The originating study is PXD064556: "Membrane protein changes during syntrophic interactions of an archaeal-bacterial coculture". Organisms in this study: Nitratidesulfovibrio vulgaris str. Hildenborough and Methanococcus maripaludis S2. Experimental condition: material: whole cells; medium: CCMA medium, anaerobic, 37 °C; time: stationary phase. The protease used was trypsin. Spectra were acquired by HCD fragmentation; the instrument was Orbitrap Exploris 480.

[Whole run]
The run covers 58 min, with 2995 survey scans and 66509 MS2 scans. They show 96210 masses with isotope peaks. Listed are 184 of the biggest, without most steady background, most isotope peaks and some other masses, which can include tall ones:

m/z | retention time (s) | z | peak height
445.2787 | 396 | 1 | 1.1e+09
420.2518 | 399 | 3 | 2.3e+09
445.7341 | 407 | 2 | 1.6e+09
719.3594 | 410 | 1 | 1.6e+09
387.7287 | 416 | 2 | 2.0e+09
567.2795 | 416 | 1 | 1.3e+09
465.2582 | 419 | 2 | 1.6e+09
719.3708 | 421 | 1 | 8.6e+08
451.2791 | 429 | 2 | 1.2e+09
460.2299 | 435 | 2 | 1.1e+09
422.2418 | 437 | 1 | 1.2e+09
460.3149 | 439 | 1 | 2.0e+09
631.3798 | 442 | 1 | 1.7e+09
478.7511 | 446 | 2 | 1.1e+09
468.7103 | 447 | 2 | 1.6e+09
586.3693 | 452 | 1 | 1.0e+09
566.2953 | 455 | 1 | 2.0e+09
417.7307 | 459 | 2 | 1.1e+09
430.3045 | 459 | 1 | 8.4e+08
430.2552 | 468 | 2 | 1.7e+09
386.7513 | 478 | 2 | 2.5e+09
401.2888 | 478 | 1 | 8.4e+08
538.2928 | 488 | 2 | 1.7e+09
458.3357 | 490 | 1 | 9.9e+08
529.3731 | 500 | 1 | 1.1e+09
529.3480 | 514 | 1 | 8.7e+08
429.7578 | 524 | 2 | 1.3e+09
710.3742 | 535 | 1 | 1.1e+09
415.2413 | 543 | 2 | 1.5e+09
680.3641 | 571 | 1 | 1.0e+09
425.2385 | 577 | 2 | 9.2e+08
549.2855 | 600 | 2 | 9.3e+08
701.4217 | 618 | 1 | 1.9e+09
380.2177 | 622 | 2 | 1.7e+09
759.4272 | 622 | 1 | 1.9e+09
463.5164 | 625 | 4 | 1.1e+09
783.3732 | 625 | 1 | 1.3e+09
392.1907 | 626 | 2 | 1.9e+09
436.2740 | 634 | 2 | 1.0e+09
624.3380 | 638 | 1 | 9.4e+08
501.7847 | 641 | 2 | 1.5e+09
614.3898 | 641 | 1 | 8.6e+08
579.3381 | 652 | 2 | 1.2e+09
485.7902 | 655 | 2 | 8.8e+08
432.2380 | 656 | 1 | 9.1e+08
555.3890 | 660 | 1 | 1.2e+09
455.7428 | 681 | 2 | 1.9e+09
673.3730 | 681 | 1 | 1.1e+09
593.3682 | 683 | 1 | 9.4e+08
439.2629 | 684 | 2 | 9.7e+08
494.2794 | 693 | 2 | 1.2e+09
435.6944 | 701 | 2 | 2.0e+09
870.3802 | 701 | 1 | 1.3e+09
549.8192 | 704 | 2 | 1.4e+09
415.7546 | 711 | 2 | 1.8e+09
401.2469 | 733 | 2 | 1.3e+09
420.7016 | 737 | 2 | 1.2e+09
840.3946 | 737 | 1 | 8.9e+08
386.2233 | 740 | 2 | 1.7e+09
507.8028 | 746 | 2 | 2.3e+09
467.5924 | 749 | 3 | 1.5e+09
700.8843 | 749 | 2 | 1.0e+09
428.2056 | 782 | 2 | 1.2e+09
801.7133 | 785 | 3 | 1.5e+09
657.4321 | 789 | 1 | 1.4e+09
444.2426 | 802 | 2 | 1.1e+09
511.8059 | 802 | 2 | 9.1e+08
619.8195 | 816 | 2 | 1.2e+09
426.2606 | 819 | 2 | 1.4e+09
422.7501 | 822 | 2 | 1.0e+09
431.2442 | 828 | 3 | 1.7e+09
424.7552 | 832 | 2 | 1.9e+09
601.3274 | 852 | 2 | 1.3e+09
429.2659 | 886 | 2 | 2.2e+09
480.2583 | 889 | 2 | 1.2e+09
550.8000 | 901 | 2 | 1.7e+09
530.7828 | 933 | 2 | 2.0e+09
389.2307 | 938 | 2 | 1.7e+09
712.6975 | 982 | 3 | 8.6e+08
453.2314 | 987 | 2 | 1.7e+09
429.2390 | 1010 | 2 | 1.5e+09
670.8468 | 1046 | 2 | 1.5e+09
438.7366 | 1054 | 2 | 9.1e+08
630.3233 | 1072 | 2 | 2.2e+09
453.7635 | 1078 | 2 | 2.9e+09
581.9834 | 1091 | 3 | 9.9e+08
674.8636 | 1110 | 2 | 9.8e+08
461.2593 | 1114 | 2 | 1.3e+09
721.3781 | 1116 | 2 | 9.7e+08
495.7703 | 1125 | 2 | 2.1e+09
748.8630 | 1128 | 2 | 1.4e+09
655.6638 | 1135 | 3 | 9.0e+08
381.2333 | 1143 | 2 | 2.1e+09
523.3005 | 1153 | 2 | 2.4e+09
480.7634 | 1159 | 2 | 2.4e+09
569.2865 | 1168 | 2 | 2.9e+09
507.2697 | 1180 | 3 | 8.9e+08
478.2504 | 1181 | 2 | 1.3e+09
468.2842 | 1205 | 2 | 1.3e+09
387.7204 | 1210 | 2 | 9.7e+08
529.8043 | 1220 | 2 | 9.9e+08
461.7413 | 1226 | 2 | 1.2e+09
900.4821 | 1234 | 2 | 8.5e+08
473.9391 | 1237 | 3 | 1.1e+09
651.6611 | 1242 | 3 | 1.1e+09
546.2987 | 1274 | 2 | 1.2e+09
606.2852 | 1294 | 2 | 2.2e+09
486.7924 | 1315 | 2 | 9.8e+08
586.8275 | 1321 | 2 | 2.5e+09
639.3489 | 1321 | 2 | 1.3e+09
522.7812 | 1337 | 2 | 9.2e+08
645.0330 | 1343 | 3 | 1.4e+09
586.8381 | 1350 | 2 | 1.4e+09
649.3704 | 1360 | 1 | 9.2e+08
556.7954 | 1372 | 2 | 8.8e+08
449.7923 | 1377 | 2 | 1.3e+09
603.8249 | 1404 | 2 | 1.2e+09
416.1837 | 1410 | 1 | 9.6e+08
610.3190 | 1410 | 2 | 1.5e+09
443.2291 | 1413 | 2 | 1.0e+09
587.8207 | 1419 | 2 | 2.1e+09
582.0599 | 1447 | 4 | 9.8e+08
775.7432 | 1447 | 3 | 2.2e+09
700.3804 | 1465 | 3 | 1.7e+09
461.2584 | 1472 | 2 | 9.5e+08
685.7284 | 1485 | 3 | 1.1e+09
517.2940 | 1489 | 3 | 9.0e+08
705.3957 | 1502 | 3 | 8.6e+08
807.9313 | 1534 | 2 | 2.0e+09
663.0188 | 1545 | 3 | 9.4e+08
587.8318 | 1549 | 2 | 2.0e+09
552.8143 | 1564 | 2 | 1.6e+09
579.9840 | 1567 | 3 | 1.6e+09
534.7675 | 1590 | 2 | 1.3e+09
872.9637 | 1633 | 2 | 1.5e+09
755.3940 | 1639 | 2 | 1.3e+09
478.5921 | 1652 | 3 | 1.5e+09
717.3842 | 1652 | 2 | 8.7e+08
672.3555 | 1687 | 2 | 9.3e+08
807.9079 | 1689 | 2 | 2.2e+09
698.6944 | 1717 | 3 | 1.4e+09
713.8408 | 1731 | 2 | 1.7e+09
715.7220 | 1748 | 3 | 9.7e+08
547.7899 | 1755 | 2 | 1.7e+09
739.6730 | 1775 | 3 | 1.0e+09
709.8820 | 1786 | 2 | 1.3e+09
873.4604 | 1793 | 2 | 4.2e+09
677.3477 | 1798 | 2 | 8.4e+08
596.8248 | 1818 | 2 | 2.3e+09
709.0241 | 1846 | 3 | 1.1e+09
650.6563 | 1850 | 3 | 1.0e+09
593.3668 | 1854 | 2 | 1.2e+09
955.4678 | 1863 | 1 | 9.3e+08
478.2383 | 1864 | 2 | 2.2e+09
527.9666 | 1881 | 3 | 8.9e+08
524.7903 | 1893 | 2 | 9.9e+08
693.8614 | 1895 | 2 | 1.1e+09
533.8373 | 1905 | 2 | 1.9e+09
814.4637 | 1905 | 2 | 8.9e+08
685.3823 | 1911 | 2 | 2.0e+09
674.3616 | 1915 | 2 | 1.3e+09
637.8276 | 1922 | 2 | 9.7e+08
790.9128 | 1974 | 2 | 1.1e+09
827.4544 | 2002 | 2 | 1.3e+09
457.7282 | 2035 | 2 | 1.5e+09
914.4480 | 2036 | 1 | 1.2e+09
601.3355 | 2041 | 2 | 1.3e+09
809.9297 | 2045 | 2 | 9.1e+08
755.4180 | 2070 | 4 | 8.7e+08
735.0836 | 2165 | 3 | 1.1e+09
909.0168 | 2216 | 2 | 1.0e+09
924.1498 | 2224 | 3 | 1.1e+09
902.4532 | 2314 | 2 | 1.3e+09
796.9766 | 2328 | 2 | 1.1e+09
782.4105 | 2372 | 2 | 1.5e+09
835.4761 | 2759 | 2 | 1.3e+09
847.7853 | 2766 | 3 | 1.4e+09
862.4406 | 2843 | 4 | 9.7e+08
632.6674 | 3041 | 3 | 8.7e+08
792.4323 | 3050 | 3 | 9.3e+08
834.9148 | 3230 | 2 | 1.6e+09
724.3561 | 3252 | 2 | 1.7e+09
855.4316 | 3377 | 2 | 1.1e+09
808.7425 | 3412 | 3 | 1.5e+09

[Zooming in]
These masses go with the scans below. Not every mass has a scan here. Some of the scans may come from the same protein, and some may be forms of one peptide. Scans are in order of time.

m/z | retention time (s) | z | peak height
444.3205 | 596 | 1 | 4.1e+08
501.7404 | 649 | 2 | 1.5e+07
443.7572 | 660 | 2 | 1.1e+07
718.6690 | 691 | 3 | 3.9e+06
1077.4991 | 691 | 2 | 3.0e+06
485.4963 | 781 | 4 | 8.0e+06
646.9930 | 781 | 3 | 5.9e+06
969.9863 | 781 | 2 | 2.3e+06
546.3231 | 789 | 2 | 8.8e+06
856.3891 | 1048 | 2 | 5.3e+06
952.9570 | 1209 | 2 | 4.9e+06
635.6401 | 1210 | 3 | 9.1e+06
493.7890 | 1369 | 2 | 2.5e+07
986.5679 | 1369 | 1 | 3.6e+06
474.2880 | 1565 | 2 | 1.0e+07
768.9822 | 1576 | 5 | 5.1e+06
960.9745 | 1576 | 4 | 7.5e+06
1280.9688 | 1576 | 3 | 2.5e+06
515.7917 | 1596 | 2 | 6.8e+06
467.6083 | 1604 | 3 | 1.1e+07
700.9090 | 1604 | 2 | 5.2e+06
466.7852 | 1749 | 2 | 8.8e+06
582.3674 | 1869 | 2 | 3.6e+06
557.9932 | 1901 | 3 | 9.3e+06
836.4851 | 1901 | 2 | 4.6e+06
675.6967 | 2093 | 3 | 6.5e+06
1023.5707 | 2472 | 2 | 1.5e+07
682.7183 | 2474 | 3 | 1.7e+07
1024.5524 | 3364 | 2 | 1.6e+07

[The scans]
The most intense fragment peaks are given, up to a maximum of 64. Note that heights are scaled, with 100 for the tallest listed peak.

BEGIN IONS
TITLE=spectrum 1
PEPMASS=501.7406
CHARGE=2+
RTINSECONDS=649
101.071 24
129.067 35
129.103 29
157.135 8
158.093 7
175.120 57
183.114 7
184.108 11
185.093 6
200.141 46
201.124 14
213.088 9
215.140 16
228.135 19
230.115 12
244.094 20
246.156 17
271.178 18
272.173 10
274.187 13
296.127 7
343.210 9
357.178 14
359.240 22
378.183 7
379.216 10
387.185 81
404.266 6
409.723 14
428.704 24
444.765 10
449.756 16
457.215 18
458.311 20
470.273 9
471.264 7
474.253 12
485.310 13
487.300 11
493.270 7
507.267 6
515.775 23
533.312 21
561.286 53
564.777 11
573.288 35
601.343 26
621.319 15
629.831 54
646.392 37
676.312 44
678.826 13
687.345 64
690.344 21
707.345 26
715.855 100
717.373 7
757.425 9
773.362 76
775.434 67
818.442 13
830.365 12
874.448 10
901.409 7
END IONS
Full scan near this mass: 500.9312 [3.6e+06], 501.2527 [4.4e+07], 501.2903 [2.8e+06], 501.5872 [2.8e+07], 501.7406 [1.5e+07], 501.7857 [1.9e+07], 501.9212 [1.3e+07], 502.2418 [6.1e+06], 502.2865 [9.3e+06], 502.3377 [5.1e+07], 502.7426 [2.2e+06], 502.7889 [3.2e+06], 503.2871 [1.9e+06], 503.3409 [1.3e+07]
Fragment assignments: 175.12 y1 +R; 272.17 y2 +P; 343.21 y3 +A; 474.25 y4 +M; 561.29 y5 +S; 676.31 y6 +D; 773.36 y7 +P; 387.19 y7++; 129.07 b2 +AG; 230.12 b3 +T; 158.09 y1-NH3; 378.18 y7-H2O++; 428.70 y8-H2O++; 101.07 a2
Putative peptide: AGTPDSMAPR
How sure: 0.99
Likely interfering peptide: AGDIDRGTDNQLAR (3+, m/z 501.25): 244.09 b3; 246.16 y2; 357.18 b4; 359.24 y3; 487.30 y4; 601.34 y5; 901.41 b9

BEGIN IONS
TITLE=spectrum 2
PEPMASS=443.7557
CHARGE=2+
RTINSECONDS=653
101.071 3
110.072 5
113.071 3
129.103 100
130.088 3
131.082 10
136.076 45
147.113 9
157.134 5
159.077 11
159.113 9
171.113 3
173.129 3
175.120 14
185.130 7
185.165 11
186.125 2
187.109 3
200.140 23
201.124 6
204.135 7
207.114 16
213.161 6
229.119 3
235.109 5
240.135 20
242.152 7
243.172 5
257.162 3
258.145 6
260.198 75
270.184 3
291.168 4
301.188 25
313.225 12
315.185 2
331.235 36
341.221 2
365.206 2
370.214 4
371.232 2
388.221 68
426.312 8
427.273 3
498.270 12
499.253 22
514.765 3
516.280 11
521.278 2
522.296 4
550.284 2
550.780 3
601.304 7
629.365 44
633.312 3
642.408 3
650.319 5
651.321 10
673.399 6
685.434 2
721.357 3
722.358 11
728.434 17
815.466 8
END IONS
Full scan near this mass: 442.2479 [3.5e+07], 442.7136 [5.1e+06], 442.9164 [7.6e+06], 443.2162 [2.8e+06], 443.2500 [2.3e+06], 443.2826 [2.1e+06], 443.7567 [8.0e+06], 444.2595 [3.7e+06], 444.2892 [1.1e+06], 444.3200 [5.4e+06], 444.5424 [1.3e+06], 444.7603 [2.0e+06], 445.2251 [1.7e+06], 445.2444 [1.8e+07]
Fragment assignments: 147.11 y1 +K; 204.14 y2 +G; 291.17 y3 +S; 388.22 y4 +P; 516.28 y5 +Q; 629.37 y6 +L; 315.19 y6++; 728.43 y7 +V; 815.47 y8 +S; 159.08 b2 +AS; 258.15 b3 +V; 371.23 b4 +L; 129.10 y1-H2O; 130.09 y1-NH3; 186.13 y2-H2O; 187.11 y2-NH3; 370.21 y4-H2O; 498.27 y5-H2O; 499.25 y5-NH3; 240.14 b3-H2O; 131.08 a2; 341.22 int VLQ; 101.07 immonium Q
Putative peptide: ASVLQPSGK
How sure: 0.99
Likely interfering peptide: YAEGYPGK (2+, m/z 442.71): 235.11 b2; 301.19 y3; 521.28 y5; 650.32 y6; 721.36 y7

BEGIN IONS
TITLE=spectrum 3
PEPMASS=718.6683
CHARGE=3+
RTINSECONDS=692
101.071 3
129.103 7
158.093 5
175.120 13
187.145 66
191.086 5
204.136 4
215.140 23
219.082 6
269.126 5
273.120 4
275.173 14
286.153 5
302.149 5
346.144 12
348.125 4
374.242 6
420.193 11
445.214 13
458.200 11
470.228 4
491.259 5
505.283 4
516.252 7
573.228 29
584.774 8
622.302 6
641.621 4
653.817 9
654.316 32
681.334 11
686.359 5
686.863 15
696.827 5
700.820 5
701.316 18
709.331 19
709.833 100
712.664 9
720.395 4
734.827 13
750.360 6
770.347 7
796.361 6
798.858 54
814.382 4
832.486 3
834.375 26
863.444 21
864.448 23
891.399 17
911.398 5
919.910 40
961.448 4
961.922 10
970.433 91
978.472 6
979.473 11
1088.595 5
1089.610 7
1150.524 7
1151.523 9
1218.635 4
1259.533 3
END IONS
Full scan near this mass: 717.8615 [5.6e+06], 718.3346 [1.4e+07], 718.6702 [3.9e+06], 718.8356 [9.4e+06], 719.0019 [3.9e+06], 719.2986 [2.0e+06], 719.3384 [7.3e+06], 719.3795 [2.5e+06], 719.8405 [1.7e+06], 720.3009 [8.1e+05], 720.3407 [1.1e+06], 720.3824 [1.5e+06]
Fragment assignments: 175.12 y1 +R; 681.33 y6; 796.36 y7 +D; 911.40 y8 +D; 584.77 y10++ +RT; 734.83 y13++ +AND; 770.35 y14++ +A; 798.86 y15++ +G; 834.38 y16++ +A; 891.40 y17++ +N; 919.91 y18++ +G; 970.43 y19++ +T; 215.14 b2 +TL; 622.30 b13++; 158.09 y1-NH3; 1150.52 y10-H2O; 1151.52 y10-NH3; 961.92 y19-NH3++; 470.23 b5-NH3; 187.15 a2; 712.66 precursor-H2O+++; 273.12 int TGN
Putative peptide: TLTGNAGAANDRTDDNGTAYR
How sure: 0.99
Likely interfering peptide: ERGDDIQMTASGR (2+, m/z 718.33): 286.15 b2; 458.20 b4; 491.26 y5; 573.23 b5; 750.36 y7; 863.44 y8; 978.47 y9

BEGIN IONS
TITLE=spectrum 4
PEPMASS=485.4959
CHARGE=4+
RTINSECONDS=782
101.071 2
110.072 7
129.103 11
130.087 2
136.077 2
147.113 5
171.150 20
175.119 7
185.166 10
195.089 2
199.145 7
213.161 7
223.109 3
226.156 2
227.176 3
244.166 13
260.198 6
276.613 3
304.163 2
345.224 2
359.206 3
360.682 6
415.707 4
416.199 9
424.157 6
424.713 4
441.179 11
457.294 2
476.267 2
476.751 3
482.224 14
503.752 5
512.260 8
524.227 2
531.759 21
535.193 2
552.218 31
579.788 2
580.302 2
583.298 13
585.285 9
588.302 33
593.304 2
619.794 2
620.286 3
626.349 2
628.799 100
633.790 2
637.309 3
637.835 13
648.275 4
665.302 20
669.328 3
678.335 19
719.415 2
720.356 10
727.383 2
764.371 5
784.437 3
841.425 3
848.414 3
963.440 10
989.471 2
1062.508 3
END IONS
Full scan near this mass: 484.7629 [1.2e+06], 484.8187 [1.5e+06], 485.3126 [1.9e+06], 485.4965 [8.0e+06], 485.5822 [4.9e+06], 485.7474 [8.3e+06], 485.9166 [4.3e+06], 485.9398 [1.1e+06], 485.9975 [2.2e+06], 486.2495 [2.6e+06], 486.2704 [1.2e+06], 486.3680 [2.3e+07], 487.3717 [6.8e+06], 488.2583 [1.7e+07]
Fragment assignments: 175.12 y1 +R; 304.16 y2 +E; 512.26 y4 +AH; 583.30 y5 +A; 720.36 y6 +H; 360.68 y6++; 848.41 y7 +Q; 424.71 y7++; 963.44 y8 +D; 482.22 y8++; 1062.51 y9 +V; 531.76 y9++; 588.30 y10++ +L; 637.84 y11++ +V; 195.09 b2 +HG; 424.16 b4 +ND; 552.22 b5 +Q; 276.61 b5++; 665.30 b6 +L; 764.37 b7 +V; 415.71 y7-H2O++; 416.20 y7-NH3++; 579.79 y10-NH3++; 535.19 b5-NH3; 648.28 b6-NH3; 524.23 a5; 637.31 a6; 185.17 int LV-CO; 213.16 int LV; 101.07 immonium Q; 110.07 immonium H
Putative peptide: HGNDQLVLVDQHAAHER
How sure: 0.99

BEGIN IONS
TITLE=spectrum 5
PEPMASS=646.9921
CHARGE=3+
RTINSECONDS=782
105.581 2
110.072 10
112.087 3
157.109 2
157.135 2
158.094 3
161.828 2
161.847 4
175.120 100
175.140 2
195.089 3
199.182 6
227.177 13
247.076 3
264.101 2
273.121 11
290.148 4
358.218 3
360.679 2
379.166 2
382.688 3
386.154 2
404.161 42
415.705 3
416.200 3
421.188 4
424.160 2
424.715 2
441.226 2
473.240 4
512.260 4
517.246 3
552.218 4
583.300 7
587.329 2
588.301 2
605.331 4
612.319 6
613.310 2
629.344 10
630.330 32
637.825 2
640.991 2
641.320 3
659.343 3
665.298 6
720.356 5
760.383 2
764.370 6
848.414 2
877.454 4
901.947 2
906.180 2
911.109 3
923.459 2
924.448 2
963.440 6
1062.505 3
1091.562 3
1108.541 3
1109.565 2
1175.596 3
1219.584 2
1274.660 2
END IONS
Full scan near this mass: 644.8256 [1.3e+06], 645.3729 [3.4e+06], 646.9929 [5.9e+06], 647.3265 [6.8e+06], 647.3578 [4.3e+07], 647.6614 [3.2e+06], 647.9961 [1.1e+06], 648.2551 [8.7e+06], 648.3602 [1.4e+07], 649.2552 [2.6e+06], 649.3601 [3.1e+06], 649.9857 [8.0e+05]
The same neutral mass as scan 4, in a different charge state and at about the same time. The peaks in common include scan 4's y6, y6++, y7, y7++, y8, y9, y10++ and y11++.
Fragment assignments: 175.12 y1 +R; 441.23 y3 +HE; 512.26 y4 +A; 583.30 y5 +A; 720.36 y6 +H; 360.68 y6++; 848.41 y7 +Q; 424.72 y7++; 963.44 y8 +D; 1062.51 y9 +V; 1175.60 y10 +L; 588.30 y10++; 1274.66 y11 +V; 637.83 y11++; 195.09 b2 +HG; 424.16 b4 +ND; 552.22 b5 +Q; 665.30 b6 +L; 764.37 b7 +V; 382.69 b7++; 877.45 b8 +L; 1091.56 b10 +VD; 157.11 y1-H2O; 158.09 y1-NH3; 415.71 y7-H2O++; 416.20 y7-NH3++; 640.99 precursor-H2O+++; 641.32 precursor-NH3+++; 110.07 immonium H; 112.09 immonium R-NH3
Putative peptide: HGNDQLVLVDQHAAHER
How sure: 0.99

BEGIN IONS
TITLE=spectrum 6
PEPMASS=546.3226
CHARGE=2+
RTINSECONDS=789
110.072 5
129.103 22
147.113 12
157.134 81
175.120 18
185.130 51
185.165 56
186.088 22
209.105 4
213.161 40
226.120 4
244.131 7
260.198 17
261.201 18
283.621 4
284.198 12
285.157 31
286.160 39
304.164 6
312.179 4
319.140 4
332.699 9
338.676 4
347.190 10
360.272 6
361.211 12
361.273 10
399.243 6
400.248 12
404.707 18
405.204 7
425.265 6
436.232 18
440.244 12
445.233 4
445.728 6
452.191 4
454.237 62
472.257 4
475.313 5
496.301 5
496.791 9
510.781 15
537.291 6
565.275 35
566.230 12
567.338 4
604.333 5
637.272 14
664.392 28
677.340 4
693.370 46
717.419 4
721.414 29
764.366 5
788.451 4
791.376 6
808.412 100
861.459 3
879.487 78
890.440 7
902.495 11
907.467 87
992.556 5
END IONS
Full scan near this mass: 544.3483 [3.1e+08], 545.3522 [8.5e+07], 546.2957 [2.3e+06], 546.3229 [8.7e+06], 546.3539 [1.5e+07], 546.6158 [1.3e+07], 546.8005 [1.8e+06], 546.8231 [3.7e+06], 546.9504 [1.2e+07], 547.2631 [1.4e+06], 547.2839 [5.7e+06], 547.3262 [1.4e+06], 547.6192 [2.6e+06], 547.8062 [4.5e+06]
Fragment assignments: 175.12 y1 +R; 312.18 y2 +H; 425.27 y3 +L; 496.30 y4 +A; 567.34 y5 +A; 664.39 y6 +P; 332.70 y6++; 721.41 y7 +G; 361.21 y7++; 879.49 y9 +AS; 440.24 y9++; 496.79 y10++ +L; 213.16 b2 +VL; 284.20 b3 +A; 185.17 a2; 226.12 int GPA; 110.07 immonium H
Putative peptide: VLASGPAALHR
How sure: 0.99
Likely interfering peptide: AIVDKEFNR (2+, m/z 546.30): 185.13 b2; 436.23 y3; 565.28 y4; 693.37 y5; 907.47 y7

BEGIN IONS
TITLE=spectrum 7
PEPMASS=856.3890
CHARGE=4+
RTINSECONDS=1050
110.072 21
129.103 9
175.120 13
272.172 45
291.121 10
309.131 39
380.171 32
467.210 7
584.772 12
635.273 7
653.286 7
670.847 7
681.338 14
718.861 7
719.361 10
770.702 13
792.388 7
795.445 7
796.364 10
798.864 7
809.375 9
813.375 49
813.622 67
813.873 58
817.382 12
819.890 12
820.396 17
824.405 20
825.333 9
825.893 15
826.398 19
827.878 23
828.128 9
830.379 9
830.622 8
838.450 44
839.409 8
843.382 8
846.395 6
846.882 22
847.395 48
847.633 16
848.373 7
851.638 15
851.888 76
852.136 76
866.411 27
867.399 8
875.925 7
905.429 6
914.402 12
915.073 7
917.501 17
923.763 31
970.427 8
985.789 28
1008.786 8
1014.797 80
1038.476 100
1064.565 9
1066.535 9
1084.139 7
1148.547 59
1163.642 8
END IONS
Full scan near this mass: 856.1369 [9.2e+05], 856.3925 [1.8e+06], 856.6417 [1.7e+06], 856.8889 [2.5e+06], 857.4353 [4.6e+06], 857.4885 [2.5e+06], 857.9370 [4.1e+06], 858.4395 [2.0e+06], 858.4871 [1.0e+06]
Fragment assignments: 175.12 y1 +R; 681.34 y6; 796.36 y7 +D; 584.77 y10++ +RTD; 798.86 y15++; 970.43 y19++; 770.70 y22+++ +RTL; 866.41 y25+++ +ATD; 923.76 y27+++ +GD; 985.79 y28+++ +W; 1014.80 y29+++ +S; 1038.48 y30+++ +A; 813.38 y31++++ +H; 309.13 b3 +NGH; 380.17 b4 +A; 467.21 b5 +S; 653.29 b6 +W; 825.33 b8 +GD; 914.40 b27+++; 291.12 b3-H2O; 635.27 b6-H2O; 851.64 precursor-H2O++++; 851.89 precursor-NH3++++; 110.07 immonium H; 813.62 y31++++ M+1; 813.87 y31++++ M+2; 852.14 precursor-NH3++++ M+1
Putative peptide: NGHASWGDATDRTLTGNAGAANDRTDDNGTAYR selected as M+1
How sure: 0.85

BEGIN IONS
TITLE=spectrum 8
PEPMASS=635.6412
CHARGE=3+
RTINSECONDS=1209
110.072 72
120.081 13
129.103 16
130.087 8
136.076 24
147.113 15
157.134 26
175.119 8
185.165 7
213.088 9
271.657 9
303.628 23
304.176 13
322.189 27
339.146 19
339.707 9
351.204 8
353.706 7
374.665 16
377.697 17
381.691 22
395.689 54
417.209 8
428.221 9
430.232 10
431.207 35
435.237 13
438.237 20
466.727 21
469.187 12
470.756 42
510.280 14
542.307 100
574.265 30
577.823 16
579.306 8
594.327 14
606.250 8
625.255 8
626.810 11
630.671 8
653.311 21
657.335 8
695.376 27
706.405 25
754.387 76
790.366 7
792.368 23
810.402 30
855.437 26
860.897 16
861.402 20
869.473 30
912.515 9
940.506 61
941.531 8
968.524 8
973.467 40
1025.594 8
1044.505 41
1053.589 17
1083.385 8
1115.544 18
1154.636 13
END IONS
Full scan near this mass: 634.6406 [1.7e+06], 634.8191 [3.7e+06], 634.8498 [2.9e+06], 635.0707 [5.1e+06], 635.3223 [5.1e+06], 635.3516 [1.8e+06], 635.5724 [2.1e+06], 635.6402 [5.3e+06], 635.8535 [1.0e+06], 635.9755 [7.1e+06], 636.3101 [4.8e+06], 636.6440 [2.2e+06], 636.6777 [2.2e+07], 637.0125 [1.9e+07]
Fragment assignments: 147.11 y1 +K; 351.20 y3 +GF; 438.24 y4 +S; 594.33 y6 +GV; 695.38 y7 +T; 810.40 y8 +D; 973.47 y9 +Y; 1044.51 y10 +A; 1115.54 y11 +A; 626.81 y12++ +H; 792.37 y15++ +MAE; 860.90 y16++ +H; 574.27 y16+++; 322.19 b3 +ALH; 653.31 b6 +MAE; 790.37 b7 +H; 395.69 b7++; 861.40 b8 +A; 431.21 b8++; 466.73 b9++ +A; 129.10 y1-H2O; 130.09 y1-NH3; 304.18 b3-H2O; 157.13 a2; 469.19 int HMAE; 110.07 immonium H; 120.08 immonium F; 136.08 immonium Y
Putative peptide: ALHMAEHAAYDTGVSGFK
How sure: 0.99

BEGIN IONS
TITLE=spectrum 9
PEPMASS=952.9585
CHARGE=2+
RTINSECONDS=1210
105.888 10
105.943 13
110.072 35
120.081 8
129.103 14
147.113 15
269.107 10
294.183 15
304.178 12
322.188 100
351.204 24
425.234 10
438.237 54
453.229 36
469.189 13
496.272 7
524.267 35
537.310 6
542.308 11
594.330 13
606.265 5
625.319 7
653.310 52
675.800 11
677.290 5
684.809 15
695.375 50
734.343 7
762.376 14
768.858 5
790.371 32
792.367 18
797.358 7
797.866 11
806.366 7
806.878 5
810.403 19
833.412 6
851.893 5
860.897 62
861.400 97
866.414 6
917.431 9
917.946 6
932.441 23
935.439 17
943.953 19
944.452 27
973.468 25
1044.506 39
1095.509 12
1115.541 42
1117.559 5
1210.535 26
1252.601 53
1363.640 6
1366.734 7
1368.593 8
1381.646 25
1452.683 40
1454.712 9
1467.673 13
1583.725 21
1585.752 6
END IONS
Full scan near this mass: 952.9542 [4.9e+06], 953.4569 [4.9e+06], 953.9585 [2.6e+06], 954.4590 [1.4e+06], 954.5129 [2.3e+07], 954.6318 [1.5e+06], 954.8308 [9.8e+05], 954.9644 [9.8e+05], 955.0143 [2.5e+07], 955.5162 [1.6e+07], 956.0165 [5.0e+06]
The same neutral mass as scan 8, in a different charge state and at about the same time. The peaks in common include that scan's y6, y7, y8, y9, y10, y11, y15++ and y16++.
Fragment assignments: 147.11 y1 +K; 294.18 y2 +F; 351.20 y3 +G; 438.24 y4 +S; 537.31 y5 +V; 594.33 y6 +G; 695.38 y7 +T; 810.40 y8 +D; 973.47 y9 +Y; 1044.51 y10 +A; 1115.54 y11 +A; 1252.60 y12 +H; 1381.65 y13 +E; 1452.68 y14 +A; 1583.73 y15 +M; 792.37 y15++; 860.90 y16++ +H; 917.43 y17++ +L; 322.19 b3 +ALH; 453.23 b4 +M; 524.27 b5 +A; 653.31 b6 +E; 790.37 b7 +H; 861.40 b8 +A; 932.44 b9 +A; 1095.51 b10 +Y; 1210.54 b11 +D; 684.81 b13++ +TG; 1467.67 b14 +V; 734.34 b14++; 806.37 b16++ +SG; 129.10 y1-H2O; 1363.64 y13-H2O; 851.89 y16-H2O++; 304.18 b3-H2O; 675.80 b13-H2O++; 768.86 b15-H2O++; 797.36 b16-H2O++; 425.23 a4; 496.27 a5; 625.32 a6; 762.38 a7; 833.41 a8; 943.95 precursor-H2O++; 269.11 int HM; 469.19 int HMAE; 110.07 immonium H; 120.08 immonium F; 797.87 b16-H2O++ M+1; 944.45 precursor-H2O++ M+1
Putative peptide: ALHMAEHAAYDTGVSGFK
How sure: 0.99

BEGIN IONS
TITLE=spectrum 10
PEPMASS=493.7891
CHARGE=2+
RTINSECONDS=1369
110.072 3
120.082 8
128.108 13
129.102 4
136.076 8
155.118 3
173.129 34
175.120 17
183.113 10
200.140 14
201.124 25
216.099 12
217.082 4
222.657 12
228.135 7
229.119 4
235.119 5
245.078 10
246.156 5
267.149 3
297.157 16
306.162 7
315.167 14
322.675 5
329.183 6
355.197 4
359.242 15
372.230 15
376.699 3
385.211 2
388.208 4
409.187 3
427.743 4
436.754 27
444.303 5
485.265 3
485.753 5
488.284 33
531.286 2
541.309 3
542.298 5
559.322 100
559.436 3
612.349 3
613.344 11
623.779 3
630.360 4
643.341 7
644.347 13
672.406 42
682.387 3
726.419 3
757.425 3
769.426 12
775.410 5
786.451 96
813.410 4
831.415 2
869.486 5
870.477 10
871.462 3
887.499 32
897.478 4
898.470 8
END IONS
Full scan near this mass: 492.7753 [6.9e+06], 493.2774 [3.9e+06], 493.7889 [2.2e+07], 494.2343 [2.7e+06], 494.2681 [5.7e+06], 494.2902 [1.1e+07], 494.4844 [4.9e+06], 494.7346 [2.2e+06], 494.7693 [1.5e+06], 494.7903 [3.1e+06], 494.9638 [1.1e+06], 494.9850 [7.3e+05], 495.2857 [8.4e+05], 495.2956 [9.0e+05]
Fragment assignments: 175.12 y1 +R; 246.16 y2 +A; 359.24 y3 +L; 488.28 y4 +E; 559.32 y5 +A; 672.41 y6 +L; 786.45 y7 +N; 887.50 y8 +T; 201.12 b2 +VT; 315.17 b3 +N; 541.31 y5-H2O; 542.30 y5-NH3; 769.43 y7-NH3; 869.49 y8-H2O; 870.48 y8-NH3; 183.11 b2-H2O; 297.16 b3-H2O; 173.13 a2; 200.14 int NL-CO; 216.10 int TN; 228.14 int NL; 329.18 int TNL; 385.21 int AELA
Putative peptide: VTNLAELAR
How sure: 0.99

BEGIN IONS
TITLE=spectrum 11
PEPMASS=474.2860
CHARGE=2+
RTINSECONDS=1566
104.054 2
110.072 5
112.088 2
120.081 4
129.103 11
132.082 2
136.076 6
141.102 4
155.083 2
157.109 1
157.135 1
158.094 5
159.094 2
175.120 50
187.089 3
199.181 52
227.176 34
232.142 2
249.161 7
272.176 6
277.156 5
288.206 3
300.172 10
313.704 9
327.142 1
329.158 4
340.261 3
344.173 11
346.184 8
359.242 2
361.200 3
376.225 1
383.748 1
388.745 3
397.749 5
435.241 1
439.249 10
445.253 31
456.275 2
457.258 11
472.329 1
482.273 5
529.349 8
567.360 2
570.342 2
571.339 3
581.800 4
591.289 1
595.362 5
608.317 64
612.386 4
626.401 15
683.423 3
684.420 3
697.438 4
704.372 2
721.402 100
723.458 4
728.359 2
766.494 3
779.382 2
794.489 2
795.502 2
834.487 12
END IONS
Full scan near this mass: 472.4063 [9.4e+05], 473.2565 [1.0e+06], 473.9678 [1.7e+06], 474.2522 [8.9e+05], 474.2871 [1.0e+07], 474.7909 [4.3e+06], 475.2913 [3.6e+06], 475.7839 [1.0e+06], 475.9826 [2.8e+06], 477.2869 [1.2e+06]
Fragment assignments: 175.12 y1 +R; 232.14 y2 +G; 346.18 y3 +N; 445.25 y4 +V; 608.32 y5 +Y; 721.40 y6 +L; 834.49 y7 +L; 227.18 b2 +LL; 340.26 b3 +L; 157.11 y1-H2O; 158.09 y1-NH3; 329.16 y3-NH3; 591.29 y5-NH3; 704.37 y6-NH3; 199.18 a2; 249.16 int LY-CO; 277.16 int LY; 376.23 int LYV; 112.09 immonium R-NH3; 136.08 immonium Y
Putative peptide: LLLYVNGR
How sure: 0.90

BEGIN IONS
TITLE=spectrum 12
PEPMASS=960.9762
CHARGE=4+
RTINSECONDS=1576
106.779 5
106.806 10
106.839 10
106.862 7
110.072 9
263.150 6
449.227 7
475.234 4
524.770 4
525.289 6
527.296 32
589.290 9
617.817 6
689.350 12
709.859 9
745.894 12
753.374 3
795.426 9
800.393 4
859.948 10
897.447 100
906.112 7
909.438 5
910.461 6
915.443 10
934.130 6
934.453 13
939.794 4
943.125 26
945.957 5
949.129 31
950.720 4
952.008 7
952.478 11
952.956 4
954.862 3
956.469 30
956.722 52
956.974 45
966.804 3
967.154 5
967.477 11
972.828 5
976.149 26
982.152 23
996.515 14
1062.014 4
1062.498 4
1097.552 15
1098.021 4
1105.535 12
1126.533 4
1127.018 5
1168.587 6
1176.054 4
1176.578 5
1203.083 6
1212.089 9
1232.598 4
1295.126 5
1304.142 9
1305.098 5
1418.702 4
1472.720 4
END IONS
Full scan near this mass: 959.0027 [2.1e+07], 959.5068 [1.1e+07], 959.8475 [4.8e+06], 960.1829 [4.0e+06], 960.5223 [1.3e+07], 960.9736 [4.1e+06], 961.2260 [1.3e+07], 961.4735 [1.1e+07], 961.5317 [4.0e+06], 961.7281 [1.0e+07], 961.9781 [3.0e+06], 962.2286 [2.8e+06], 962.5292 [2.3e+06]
Fragment assignments: 527.30 y5; 800.39 y8 +GTD; 897.45 y9 +P; 449.23 y9++; 996.52 y10 +V; 617.82 y12++ +HT; 1418.70 y14 +PS; 709.86 y14++; 753.37 y15++ +S; 945.96 y20++; 1176.05 y24++; 1232.60 y25++ +L; 525.29 b4; 263.15 b4++; 475.23 b8++; 524.77 b9++ +V; 589.29 b10++ +E; 689.35 b12++ +TV; 745.89 b13++ +L; 795.43 b14++ +V; 859.95 b15++ +E; 1212.09 b23++; 1304.14 b25++ +PS; 915.44 b26+++ +H; 949.13 b27+++ +T; 1472.72 b28++ +V; 982.15 b28+++; 1105.54 b32+++; 967.48 b17-NH3++; 1203.08 b23-H2O++; 1295.13 b25-H2O++; 956.47 precursor-H2O++++; 956.72 precursor-NH3++++; 110.07 immonium H; 956.97 precursor-NH3++++ M+1
Putative peptide: RRPDETGHVETVLVETMGGEAASPSHTVPGTDAPSPR
How sure: 0.99

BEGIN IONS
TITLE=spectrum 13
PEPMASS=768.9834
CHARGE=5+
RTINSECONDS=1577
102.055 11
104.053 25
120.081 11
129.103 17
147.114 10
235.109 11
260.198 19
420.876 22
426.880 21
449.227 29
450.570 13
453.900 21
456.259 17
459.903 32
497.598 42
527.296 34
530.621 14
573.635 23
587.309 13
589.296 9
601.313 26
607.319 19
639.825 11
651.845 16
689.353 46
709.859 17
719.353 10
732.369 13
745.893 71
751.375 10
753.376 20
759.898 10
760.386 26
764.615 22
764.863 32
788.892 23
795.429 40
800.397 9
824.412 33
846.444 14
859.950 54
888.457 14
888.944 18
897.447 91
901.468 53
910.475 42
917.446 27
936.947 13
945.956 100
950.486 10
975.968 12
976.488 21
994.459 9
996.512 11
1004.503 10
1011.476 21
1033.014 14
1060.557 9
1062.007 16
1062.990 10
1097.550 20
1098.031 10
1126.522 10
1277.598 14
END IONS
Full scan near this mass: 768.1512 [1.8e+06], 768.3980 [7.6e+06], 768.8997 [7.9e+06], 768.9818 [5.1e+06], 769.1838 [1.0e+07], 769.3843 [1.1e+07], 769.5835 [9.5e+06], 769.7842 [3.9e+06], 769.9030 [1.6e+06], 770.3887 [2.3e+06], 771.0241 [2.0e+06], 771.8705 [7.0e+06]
Same neutral mass as scan 12, in a different charge state and at about the same time. Recurring here: scan 12's y5, y8, y9, y9++, y10, y14++, y15++ and y20++.
Fragment assignments: 456.26 y4; 527.30 y5 +A; 800.40 y8 +GTD; 897.45 y9 +P; 449.23 y9++; 996.51 y10 +V; 709.86 y14++; 753.38 y15++ +S; 788.89 y16++ +A; 824.41 y17++ +A; 917.45 y19++ +GE; 945.96 y20++ +G; 1011.48 y21++ +M; 1062.01 y22++ +T; 1126.52 y23++ +E; 589.30 b10++; 426.88 b11+++ +T; 689.35 b12++ +V; 459.90 b12+++; 745.89 b13++ +L; 497.60 b13+++; 795.43 b14++ +V; 530.62 b14+++; 859.95 b15++ +E; 573.64 b15+++; 910.48 b16++ +T; 607.32 b16+++; 1004.50 b18++ +MG; 1033.01 b19++ +G; 936.95 y20-H2O++; 901.47 b16-H2O++; 102.06 immonium E; 104.05 immonium M
Putative peptide: RRPDETGHVETVLVETMGGEAASPSHTVPGTDAPSPR
How sure: 0.99

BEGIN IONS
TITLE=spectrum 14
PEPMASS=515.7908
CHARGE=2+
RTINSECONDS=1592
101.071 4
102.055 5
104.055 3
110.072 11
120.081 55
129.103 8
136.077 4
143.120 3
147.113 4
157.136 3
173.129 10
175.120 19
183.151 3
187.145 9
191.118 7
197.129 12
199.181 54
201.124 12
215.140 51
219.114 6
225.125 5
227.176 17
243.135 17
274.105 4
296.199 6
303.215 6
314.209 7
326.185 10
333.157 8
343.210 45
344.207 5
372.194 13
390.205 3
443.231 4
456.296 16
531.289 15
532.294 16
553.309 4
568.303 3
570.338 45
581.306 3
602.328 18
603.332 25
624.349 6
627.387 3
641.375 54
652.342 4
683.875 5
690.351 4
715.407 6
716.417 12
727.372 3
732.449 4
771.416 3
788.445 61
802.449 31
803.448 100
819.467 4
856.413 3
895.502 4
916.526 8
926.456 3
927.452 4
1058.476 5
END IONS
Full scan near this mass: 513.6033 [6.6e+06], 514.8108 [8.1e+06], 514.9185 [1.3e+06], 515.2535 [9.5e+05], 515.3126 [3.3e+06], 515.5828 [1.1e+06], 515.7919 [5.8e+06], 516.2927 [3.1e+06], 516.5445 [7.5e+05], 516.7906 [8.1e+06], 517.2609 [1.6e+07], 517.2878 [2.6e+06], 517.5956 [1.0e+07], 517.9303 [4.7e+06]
Fragment assignments: 175.12 y1 +R; 343.21 y3 +PA; 456.30 y4 +I; 570.34 y5 +N; 641.38 y6 +A; 788.45 y7 +F; 243.14 b2 +EL; 390.21 b3 +F; 326.19 y3-NH3; 553.31 y5-NH3; 624.35 y6-NH3; 771.42 y7-NH3; 225.13 b2-H2O; 372.19 b3-H2O; 443.23 b4-H2O; 102.06 a1; 215.14 a2; 191.12 int FA-CO; 219.11 int FA; 333.16 int FAN; 120.08 immonium F
Putative peptide: ELFANIPAR
How sure: 0.99
Likely interfering peptide: LISLAGGIER (2+, m/z 514.81): 227.18 b2; 314.21 b3; 531.29 y5; 602.33 y6; 802.45 y8

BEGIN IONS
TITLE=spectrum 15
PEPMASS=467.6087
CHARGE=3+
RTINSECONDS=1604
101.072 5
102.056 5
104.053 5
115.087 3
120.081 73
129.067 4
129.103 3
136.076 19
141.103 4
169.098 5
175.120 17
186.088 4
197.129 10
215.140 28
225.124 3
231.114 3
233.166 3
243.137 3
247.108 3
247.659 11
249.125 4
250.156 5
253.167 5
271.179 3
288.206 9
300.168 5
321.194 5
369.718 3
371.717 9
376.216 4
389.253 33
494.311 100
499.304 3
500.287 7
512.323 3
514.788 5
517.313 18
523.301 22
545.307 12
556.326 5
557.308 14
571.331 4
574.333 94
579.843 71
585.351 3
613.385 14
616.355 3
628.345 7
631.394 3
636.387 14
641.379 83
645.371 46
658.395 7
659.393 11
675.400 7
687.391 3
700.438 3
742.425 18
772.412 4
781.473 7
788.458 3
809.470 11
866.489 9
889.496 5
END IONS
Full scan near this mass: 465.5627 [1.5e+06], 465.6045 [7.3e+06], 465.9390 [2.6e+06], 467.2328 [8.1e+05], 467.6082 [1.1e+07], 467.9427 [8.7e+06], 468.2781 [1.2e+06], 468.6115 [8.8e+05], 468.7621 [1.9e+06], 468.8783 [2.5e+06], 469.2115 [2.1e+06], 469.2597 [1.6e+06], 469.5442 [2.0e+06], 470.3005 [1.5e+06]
Fragment assignments: 175.12 y1 +R; 288.21 y2 +L; 389.25 y3 +T; 517.31 y4 +Q; 574.33 y5 +G; 645.37 y6 +A; 742.43 y7 +P; 371.72 y7++; 889.50 y8 +F; 523.30 y9++ +R; 579.84 y10++ +L; 636.39 y11++ +L; 243.14 b2 +EL; 512.32 b4 +LR; 659.39 b5 +F; 557.31 b10++; 271.18 y2-NH3; 499.30 y4-H2O; 500.29 y4-NH3; 250.16 y4-H2O++; 556.33 y5-H2O; 628.35 y6-NH3; 514.79 y9-NH3++; 571.33 y10-NH3++; 225.12 b2-H2O; 494.31 b4-H2O; 247.66 b4-H2O++; 641.38 b5-H2O; 321.19 b5-H2O++; 369.72 b6-H2O++; 809.47 b7-H2O; 866.49 b8-H2O; 102.06 a1; 215.14 a2; 631.39 a5; 129.07 int AG; 141.10 int PA-CO; 169.10 int PA; 186.09 int GQ; 101.07 immonium Q; 120.08 immonium F
Putative peptide: ELLRFPAGQTLR
How sure: 0.99

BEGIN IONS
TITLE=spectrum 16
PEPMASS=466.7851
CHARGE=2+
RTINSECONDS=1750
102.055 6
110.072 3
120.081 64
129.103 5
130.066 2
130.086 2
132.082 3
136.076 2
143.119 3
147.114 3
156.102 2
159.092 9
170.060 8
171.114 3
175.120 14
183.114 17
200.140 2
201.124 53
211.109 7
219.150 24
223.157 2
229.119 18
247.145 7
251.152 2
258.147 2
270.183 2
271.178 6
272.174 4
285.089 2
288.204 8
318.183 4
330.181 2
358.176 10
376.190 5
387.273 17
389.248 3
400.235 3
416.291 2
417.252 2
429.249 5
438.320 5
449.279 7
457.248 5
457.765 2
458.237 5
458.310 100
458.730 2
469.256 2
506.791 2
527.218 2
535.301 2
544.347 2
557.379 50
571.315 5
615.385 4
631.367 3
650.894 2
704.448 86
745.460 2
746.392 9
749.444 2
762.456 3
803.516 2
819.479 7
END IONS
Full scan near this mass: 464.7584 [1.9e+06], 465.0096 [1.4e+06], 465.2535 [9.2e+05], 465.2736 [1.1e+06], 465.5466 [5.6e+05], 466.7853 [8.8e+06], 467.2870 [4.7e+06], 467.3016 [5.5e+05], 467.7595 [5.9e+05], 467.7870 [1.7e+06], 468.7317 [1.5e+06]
Fragment assignments: 175.12 y1 +R; 288.20 y2 +L; 387.27 y3 +V; 458.31 y4 +A; 557.38 y5 +V; 704.45 y6 +F; 803.52 y7 +V; 229.12 b2 +EV; 376.19 b3 +F; 271.18 y2-NH3; 211.11 b2-H2O; 358.18 b3-H2O; 457.25 b4-H2O; 102.06 a1; 201.12 a2; 143.12 int VA-CO; 171.11 int VA; 219.15 int VF-CO; 247.15 int VF; 270.18 int VAV; 318.18 int FVA; 417.25 int VFVA; 120.08 immonium F
Putative peptide: EVFVAVLR
How sure: 0.99

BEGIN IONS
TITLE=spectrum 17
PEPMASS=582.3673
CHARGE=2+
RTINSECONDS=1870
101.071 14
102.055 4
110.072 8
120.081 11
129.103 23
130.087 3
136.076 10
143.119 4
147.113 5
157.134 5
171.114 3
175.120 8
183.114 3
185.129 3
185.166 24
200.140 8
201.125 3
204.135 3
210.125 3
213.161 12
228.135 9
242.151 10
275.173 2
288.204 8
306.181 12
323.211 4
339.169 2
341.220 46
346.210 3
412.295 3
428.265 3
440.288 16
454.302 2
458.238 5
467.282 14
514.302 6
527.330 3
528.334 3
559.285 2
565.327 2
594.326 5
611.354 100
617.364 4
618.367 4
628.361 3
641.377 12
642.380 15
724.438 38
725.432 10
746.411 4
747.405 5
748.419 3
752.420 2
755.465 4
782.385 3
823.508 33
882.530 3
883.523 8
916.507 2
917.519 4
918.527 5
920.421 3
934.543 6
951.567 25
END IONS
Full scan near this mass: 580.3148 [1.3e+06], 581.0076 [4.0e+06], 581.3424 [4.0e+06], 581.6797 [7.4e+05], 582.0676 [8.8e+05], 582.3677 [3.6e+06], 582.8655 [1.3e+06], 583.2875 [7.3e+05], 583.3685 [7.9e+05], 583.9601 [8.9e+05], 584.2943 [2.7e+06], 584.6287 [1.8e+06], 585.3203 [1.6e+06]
Fragment assignments: 175.12 y1 +R; 288.20 y2 +L; 514.30 y4 +PE; 611.35 y5 +P; 306.18 y5++; 724.44 y6 +L; 823.51 y7 +V; 951.57 y8 +Q; 213.16 b2 +VI; 341.22 b3 +Q; 440.29 b4 +V; 594.33 y5-NH3; 934.54 y8-NH3; 467.28 y8-H2O++; 323.21 b3-H2O; 185.17 a2; 412.30 a4; 200.14 int QV-CO; 228.14 int QV; 242.15 int IQ; 454.30 int IQVL; 101.07 immonium Q; 102.06 immonium E
Putative peptide: VIQVLPPELR
How sure: 0.99
Likely interfering peptide: RTVAVNLAGIEGTLAAGK (3+, m/z 581.01): 147.11 y1; 204.14 y2; 275.17 y3; 346.21 y4; 428.27 b4; 527.33 b5; 617.36 y7; 641.38 b6; 746.41 y8

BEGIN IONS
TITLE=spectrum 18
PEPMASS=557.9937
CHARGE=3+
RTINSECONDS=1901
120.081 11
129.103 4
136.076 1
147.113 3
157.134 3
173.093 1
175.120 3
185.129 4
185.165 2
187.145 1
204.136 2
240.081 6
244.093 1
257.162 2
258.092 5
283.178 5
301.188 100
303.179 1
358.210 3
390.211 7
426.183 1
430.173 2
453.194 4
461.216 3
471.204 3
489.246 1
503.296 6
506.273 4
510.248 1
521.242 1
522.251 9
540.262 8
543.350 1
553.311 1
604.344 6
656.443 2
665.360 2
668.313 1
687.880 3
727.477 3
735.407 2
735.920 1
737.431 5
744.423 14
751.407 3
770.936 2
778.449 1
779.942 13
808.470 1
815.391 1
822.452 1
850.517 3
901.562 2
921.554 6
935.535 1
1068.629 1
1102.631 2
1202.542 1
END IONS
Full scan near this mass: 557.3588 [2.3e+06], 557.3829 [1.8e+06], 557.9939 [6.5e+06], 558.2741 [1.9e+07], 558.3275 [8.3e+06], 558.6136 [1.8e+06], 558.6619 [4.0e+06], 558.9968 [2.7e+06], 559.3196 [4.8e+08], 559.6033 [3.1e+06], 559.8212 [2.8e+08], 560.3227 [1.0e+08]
Fragment assignments: 175.12 y1 +R; 303.18 y3 +AG; 390.21 y4 +S; 503.30 y5 +L; 604.34 y6 +T; 751.41 y7 +F; 822.45 y8 +A; 935.54 y9 +I; 687.88 y13++; 744.42 y14++ +L; 779.94 y15++ +A; 185.13 b2 +IA; 737.43 b7; 850.52 b8 +I; 921.55 b9 +A; 1068.63 b10 +F; 770.94 y15-H2O++; 157.13 a2; 120.08 immonium F
Putative peptide: IALARPDIAFTLSAGR
How sure: 0.99

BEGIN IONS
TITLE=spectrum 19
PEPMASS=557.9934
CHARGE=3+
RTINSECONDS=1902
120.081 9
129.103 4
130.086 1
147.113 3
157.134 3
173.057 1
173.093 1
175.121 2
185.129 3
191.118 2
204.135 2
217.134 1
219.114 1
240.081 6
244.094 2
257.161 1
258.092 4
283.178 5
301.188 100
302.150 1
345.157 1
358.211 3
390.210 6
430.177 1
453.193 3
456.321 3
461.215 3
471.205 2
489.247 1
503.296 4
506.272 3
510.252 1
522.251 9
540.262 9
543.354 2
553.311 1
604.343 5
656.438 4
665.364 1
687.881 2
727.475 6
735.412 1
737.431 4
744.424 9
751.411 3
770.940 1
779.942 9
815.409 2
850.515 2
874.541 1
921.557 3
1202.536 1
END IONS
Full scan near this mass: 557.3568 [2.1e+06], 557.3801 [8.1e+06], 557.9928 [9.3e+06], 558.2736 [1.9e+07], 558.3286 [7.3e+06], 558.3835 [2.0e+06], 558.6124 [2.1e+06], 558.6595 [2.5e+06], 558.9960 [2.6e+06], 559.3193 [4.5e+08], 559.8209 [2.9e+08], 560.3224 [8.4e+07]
Same precursor as scan 18 and at about the same time. Recurring here: scan 18's y1, y4, y5, y6, y7, y13++, y14++ and y15++.
Fragment assignments: 175.12 y1 +R; 390.21 y4 +SAG; 503.30 y5 +L; 604.34 y6 +T; 751.41 y7 +F; 687.88 y13++; 744.42 y14++ +L; 779.94 y15++ +A; 185.13 b2 +IA; 737.43 b7; 850.52 b8 +I; 921.56 b9 +A; 735.41 y14-H2O++; 770.94 y15-H2O++; 157.13 a2; 120.08 immonium F
Putative peptide: IALARPDIAFTLSAGR
How sure: 0.99

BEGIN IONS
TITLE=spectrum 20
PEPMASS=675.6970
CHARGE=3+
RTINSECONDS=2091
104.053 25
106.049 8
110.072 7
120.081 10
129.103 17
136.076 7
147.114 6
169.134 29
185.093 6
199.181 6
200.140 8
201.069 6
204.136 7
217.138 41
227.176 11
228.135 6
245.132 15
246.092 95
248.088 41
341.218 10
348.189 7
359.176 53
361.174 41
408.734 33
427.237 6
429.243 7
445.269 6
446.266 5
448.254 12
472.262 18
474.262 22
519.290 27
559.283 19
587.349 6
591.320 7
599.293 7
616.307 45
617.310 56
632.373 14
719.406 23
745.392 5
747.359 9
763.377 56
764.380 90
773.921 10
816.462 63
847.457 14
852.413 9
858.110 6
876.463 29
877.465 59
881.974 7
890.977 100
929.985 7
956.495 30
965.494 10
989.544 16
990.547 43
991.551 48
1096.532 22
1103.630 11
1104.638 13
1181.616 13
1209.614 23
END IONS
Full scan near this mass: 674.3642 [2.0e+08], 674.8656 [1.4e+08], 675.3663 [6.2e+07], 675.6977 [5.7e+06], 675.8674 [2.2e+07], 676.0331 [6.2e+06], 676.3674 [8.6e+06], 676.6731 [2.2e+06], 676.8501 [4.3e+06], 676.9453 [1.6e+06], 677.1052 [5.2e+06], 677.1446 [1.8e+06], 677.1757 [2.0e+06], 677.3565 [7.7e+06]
Fragment assignments: 448.25 y4; 519.29 y5 +A; 632.37 y6 +I; 719.41 y7 +S; 816.46 y8 +P; 408.73 y8++; 773.92 y15++; 847.46 y16++ +F; 890.98 y17++ +S; 956.50 y18++ +M; 245.13 b2 +IM; 1096.53 b10; 1209.61 b11 +L; 881.97 y17-H2O++; 217.14 a2; 1181.62 a11; 104.05 immonium M; 120.08 immonium F
Putative peptide: IMSFGFRGEALPSIASVSR
How sure: 0.99
Likely interfering peptide: MNILIFGPNGSGK (2+, m/z 674.36): 147.11 y1; 204.14 y2; 246.09 b2; 348.19 y4; 359.18 b3; 472.26 b4; 559.28 y6; 616.31 y7; 763.38 y8; 876.46 y9; 989.54 y10

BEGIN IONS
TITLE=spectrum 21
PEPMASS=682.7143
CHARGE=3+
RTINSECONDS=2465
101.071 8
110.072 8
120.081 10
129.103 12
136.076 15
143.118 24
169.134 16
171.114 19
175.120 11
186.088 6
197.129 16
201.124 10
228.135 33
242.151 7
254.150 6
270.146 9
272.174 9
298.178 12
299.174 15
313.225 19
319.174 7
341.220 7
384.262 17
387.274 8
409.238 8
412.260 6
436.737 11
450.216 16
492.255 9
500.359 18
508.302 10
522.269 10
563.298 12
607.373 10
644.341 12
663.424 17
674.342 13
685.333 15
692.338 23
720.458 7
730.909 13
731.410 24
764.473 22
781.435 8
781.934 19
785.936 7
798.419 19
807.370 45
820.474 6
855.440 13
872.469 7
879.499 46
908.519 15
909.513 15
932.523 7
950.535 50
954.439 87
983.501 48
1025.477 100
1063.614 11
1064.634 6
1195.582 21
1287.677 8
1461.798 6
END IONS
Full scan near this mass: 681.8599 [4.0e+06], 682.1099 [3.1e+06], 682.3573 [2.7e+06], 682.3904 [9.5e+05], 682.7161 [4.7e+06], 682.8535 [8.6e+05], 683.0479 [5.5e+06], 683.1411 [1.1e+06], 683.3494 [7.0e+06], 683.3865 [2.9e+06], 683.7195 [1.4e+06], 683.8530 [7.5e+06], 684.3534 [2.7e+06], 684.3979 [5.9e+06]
Fragment assignments: 175.12 y1 +R; 387.27 y3 +VL; 500.36 y4 +L; 663.42 y5 +Y; 764.47 y6 +T; 879.50 y7 +D; 950.54 y8 +A; 1063.61 y9 +I; 522.27 b5; 685.33 b6 +Y; 798.42 b7 +L; 855.44 b8 +G; 983.50 b9 +Q; 492.26 b9++; 932.52 y8-H2O; 129.10 a2; 299.17 int LGQ; 101.07 immonium Q; 110.07 immonium H; 136.08 immonium Y
Putative peptide: VGDHLYLGQIADTYLVLR
How sure: 0.90
Likely interfering peptide: GLGLAFDEIMSGR (2+, m/z 683.35): 171.11 b2; 228.14 b3; 319.17 y3; 341.22 b4; 412.26 b5; 450.22 y4; 563.30 y5; 807.37 y7; 954.44 y8; 1025.48 y9; 1195.58 y11

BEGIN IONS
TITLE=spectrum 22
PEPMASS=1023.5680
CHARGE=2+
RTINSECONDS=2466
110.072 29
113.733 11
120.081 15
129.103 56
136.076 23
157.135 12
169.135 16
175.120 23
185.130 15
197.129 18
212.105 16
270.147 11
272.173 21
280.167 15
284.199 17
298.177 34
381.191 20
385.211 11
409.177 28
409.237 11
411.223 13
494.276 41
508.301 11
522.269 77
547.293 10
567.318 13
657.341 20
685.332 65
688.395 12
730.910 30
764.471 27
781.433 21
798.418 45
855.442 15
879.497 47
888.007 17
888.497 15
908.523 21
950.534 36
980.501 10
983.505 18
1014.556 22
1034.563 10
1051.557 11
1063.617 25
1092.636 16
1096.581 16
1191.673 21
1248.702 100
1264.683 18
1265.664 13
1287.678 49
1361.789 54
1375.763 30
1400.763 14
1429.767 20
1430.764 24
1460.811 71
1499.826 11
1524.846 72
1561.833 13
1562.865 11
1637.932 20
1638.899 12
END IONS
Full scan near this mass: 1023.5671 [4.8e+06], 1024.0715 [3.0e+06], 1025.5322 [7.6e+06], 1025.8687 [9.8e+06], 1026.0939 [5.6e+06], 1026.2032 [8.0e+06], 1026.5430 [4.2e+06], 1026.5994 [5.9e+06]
The same neutral mass as scan 21, at another charge and at about the same time. Shared peaks include that scan's b7, b8, b9, y1, y6, y7, y8 and y9.
Fragment assignments: 175.12 y1 +R; 764.47 y6; 879.50 y7 +D; 950.53 y8 +A; 1063.62 y9 +I; 1191.67 y10 +Q; 1248.70 y11 +G; 1361.79 y12 +L; 1524.85 y13 +Y; 1637.93 y14 +L; 888.01 y15++ +H; 522.27 b5; 685.33 b6 +Y; 798.42 b7 +L; 855.44 b8 +G; 983.51 b9 +Q; 1096.58 b10 +I; 129.10 a2; 494.28 a5; 657.34 a6; 1014.56 precursor-H2O++; 157.14 int IA-CO; 185.13 int IA; 110.07 immonium H; 136.08 immonium Y
Putative peptide: VGDHLYLGQIADTYLVLR
How sure: 0.90
Likely interfering peptide: SSLPVTPVGDALGMLVVHPR (2+, m/z 1023.07): 272.17 y2; 385.21 b4; 508.30 y4; 908.52 y8; 1092.64 y10; 1264.68 y12; 1460.81 y14

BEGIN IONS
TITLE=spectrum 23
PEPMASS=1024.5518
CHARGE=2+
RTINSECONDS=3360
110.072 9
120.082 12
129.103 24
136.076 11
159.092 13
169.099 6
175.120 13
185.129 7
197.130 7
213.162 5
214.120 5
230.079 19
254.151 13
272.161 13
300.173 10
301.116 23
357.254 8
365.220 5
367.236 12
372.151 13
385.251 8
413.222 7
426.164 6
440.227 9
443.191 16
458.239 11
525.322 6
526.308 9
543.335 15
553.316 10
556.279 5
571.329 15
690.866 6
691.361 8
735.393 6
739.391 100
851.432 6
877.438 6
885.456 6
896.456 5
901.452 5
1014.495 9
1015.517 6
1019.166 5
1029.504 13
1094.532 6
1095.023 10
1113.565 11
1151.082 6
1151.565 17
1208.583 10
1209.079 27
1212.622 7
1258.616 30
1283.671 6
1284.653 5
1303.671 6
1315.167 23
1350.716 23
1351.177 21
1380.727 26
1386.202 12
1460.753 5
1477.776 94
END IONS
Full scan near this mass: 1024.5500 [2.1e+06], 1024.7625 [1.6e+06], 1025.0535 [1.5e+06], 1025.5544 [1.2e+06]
Fragment assignments: 175.12 y1 +R; 885.46 y7; 1014.50 y8 +E; 1113.57 y9 +V; 1212.62 y10 +V; 1283.67 y11 +A; 1380.73 y12 +P; 690.87 y12++; 1477.78 y13 +P; 739.39 y13++; 272.16 b3 +LGT; 385.25 b4 +L; 571.33 b5 +W; 1460.75 y13-NH3; 254.15 b3-H2O; 367.24 b4-H2O; 553.32 b5-H2O; 357.25 a4; 543.34 a5; 169.10 int PA; 300.17 int LW; 365.22 int PPAV; 120.08 immonium F; 136.08 immonium Y; 159.09 immonium W
Putative peptide: LGTLWPPAVVETLYAFDR
How sure: 0.99

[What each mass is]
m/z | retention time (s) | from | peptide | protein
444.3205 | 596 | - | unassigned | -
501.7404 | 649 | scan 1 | AGTPDSMAPR | mutL
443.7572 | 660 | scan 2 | ASVLQPSGK | mutL
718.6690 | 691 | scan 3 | TLTGNAGAANDRTDDNGTAYR | mutL
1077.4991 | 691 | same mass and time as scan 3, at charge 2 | TLTGNAGAANDRTDDNGTAYR | mutL
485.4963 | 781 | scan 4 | HGNDQLVLVDQHAAHER | mutL
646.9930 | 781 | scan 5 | HGNDQLVLVDQHAAHER | mutL
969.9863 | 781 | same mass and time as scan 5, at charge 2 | HGNDQLVLVDQHAAHER | mutL
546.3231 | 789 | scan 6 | VLASGPAALHR | mutL
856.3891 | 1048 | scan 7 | NGHASWGDATDRTLTGNAGAANDRTDDNGTAYR selected as M+1 | mutL
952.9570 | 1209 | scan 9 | ALHMAEHAAYDTGVSGFK | mutL
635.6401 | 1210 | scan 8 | ALHMAEHAAYDTGVSGFK | mutL
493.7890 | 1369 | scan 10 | VTNLAELAR | mutL
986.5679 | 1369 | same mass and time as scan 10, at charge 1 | VTNLAELAR | mutL
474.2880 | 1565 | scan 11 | LLLYVNGR | mutL
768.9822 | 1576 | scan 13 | RRPDETGHVETVLVETMGGEAASPSHTVPGTDAPSPR | mutL
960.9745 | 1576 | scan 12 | RRPDETGHVETVLVETMGGEAASPSHTVPGTDAPSPR | mutL
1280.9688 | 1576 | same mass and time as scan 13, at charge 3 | RRPDETGHVETVLVETMGGEAASPSHTVPGTDAPSPR | mutL
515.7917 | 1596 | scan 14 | ELFANIPAR | mutL
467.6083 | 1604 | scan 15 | ELLRFPAGQTLR | mutL
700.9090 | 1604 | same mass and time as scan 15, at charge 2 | ELLRFPAGQTLR | mutL
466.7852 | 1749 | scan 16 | EVFVAVLR | mutL
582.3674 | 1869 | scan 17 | VIQVLPPELR | mutL
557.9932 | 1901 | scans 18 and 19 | IALARPDIAFTLSAGR | mutL
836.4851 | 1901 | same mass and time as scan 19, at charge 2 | IALARPDIAFTLSAGR | mutL
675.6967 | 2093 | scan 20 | IMSFGFRGEALPSIASVSR | mutL
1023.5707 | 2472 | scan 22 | VGDHLYLGQIADTYLVLR | mutL
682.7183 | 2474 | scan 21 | VGDHLYLGQIADTYLVLR | mutL
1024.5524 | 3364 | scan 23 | LGTLWPPAVVETLYAFDR | mutL

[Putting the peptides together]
- Scans 1, 2, 3, 4, 5, 6, 7, 8, 9, 10, 11, 12, 13, 14, 15, 16, 17, 18, 19, 20, 21, 22 and 23: 18 peptides of DNA mismatch repair protein MutL (mutL, Q72ET5, Nitratidesulfovibrio vulgaris). These scans cover residues 12-21, 90-117, 143-153, 161-169, 190-205, 207-218, 221-238, 262-269, 325-332, 382-427, 459-519 and 563-597 of its 744 residues.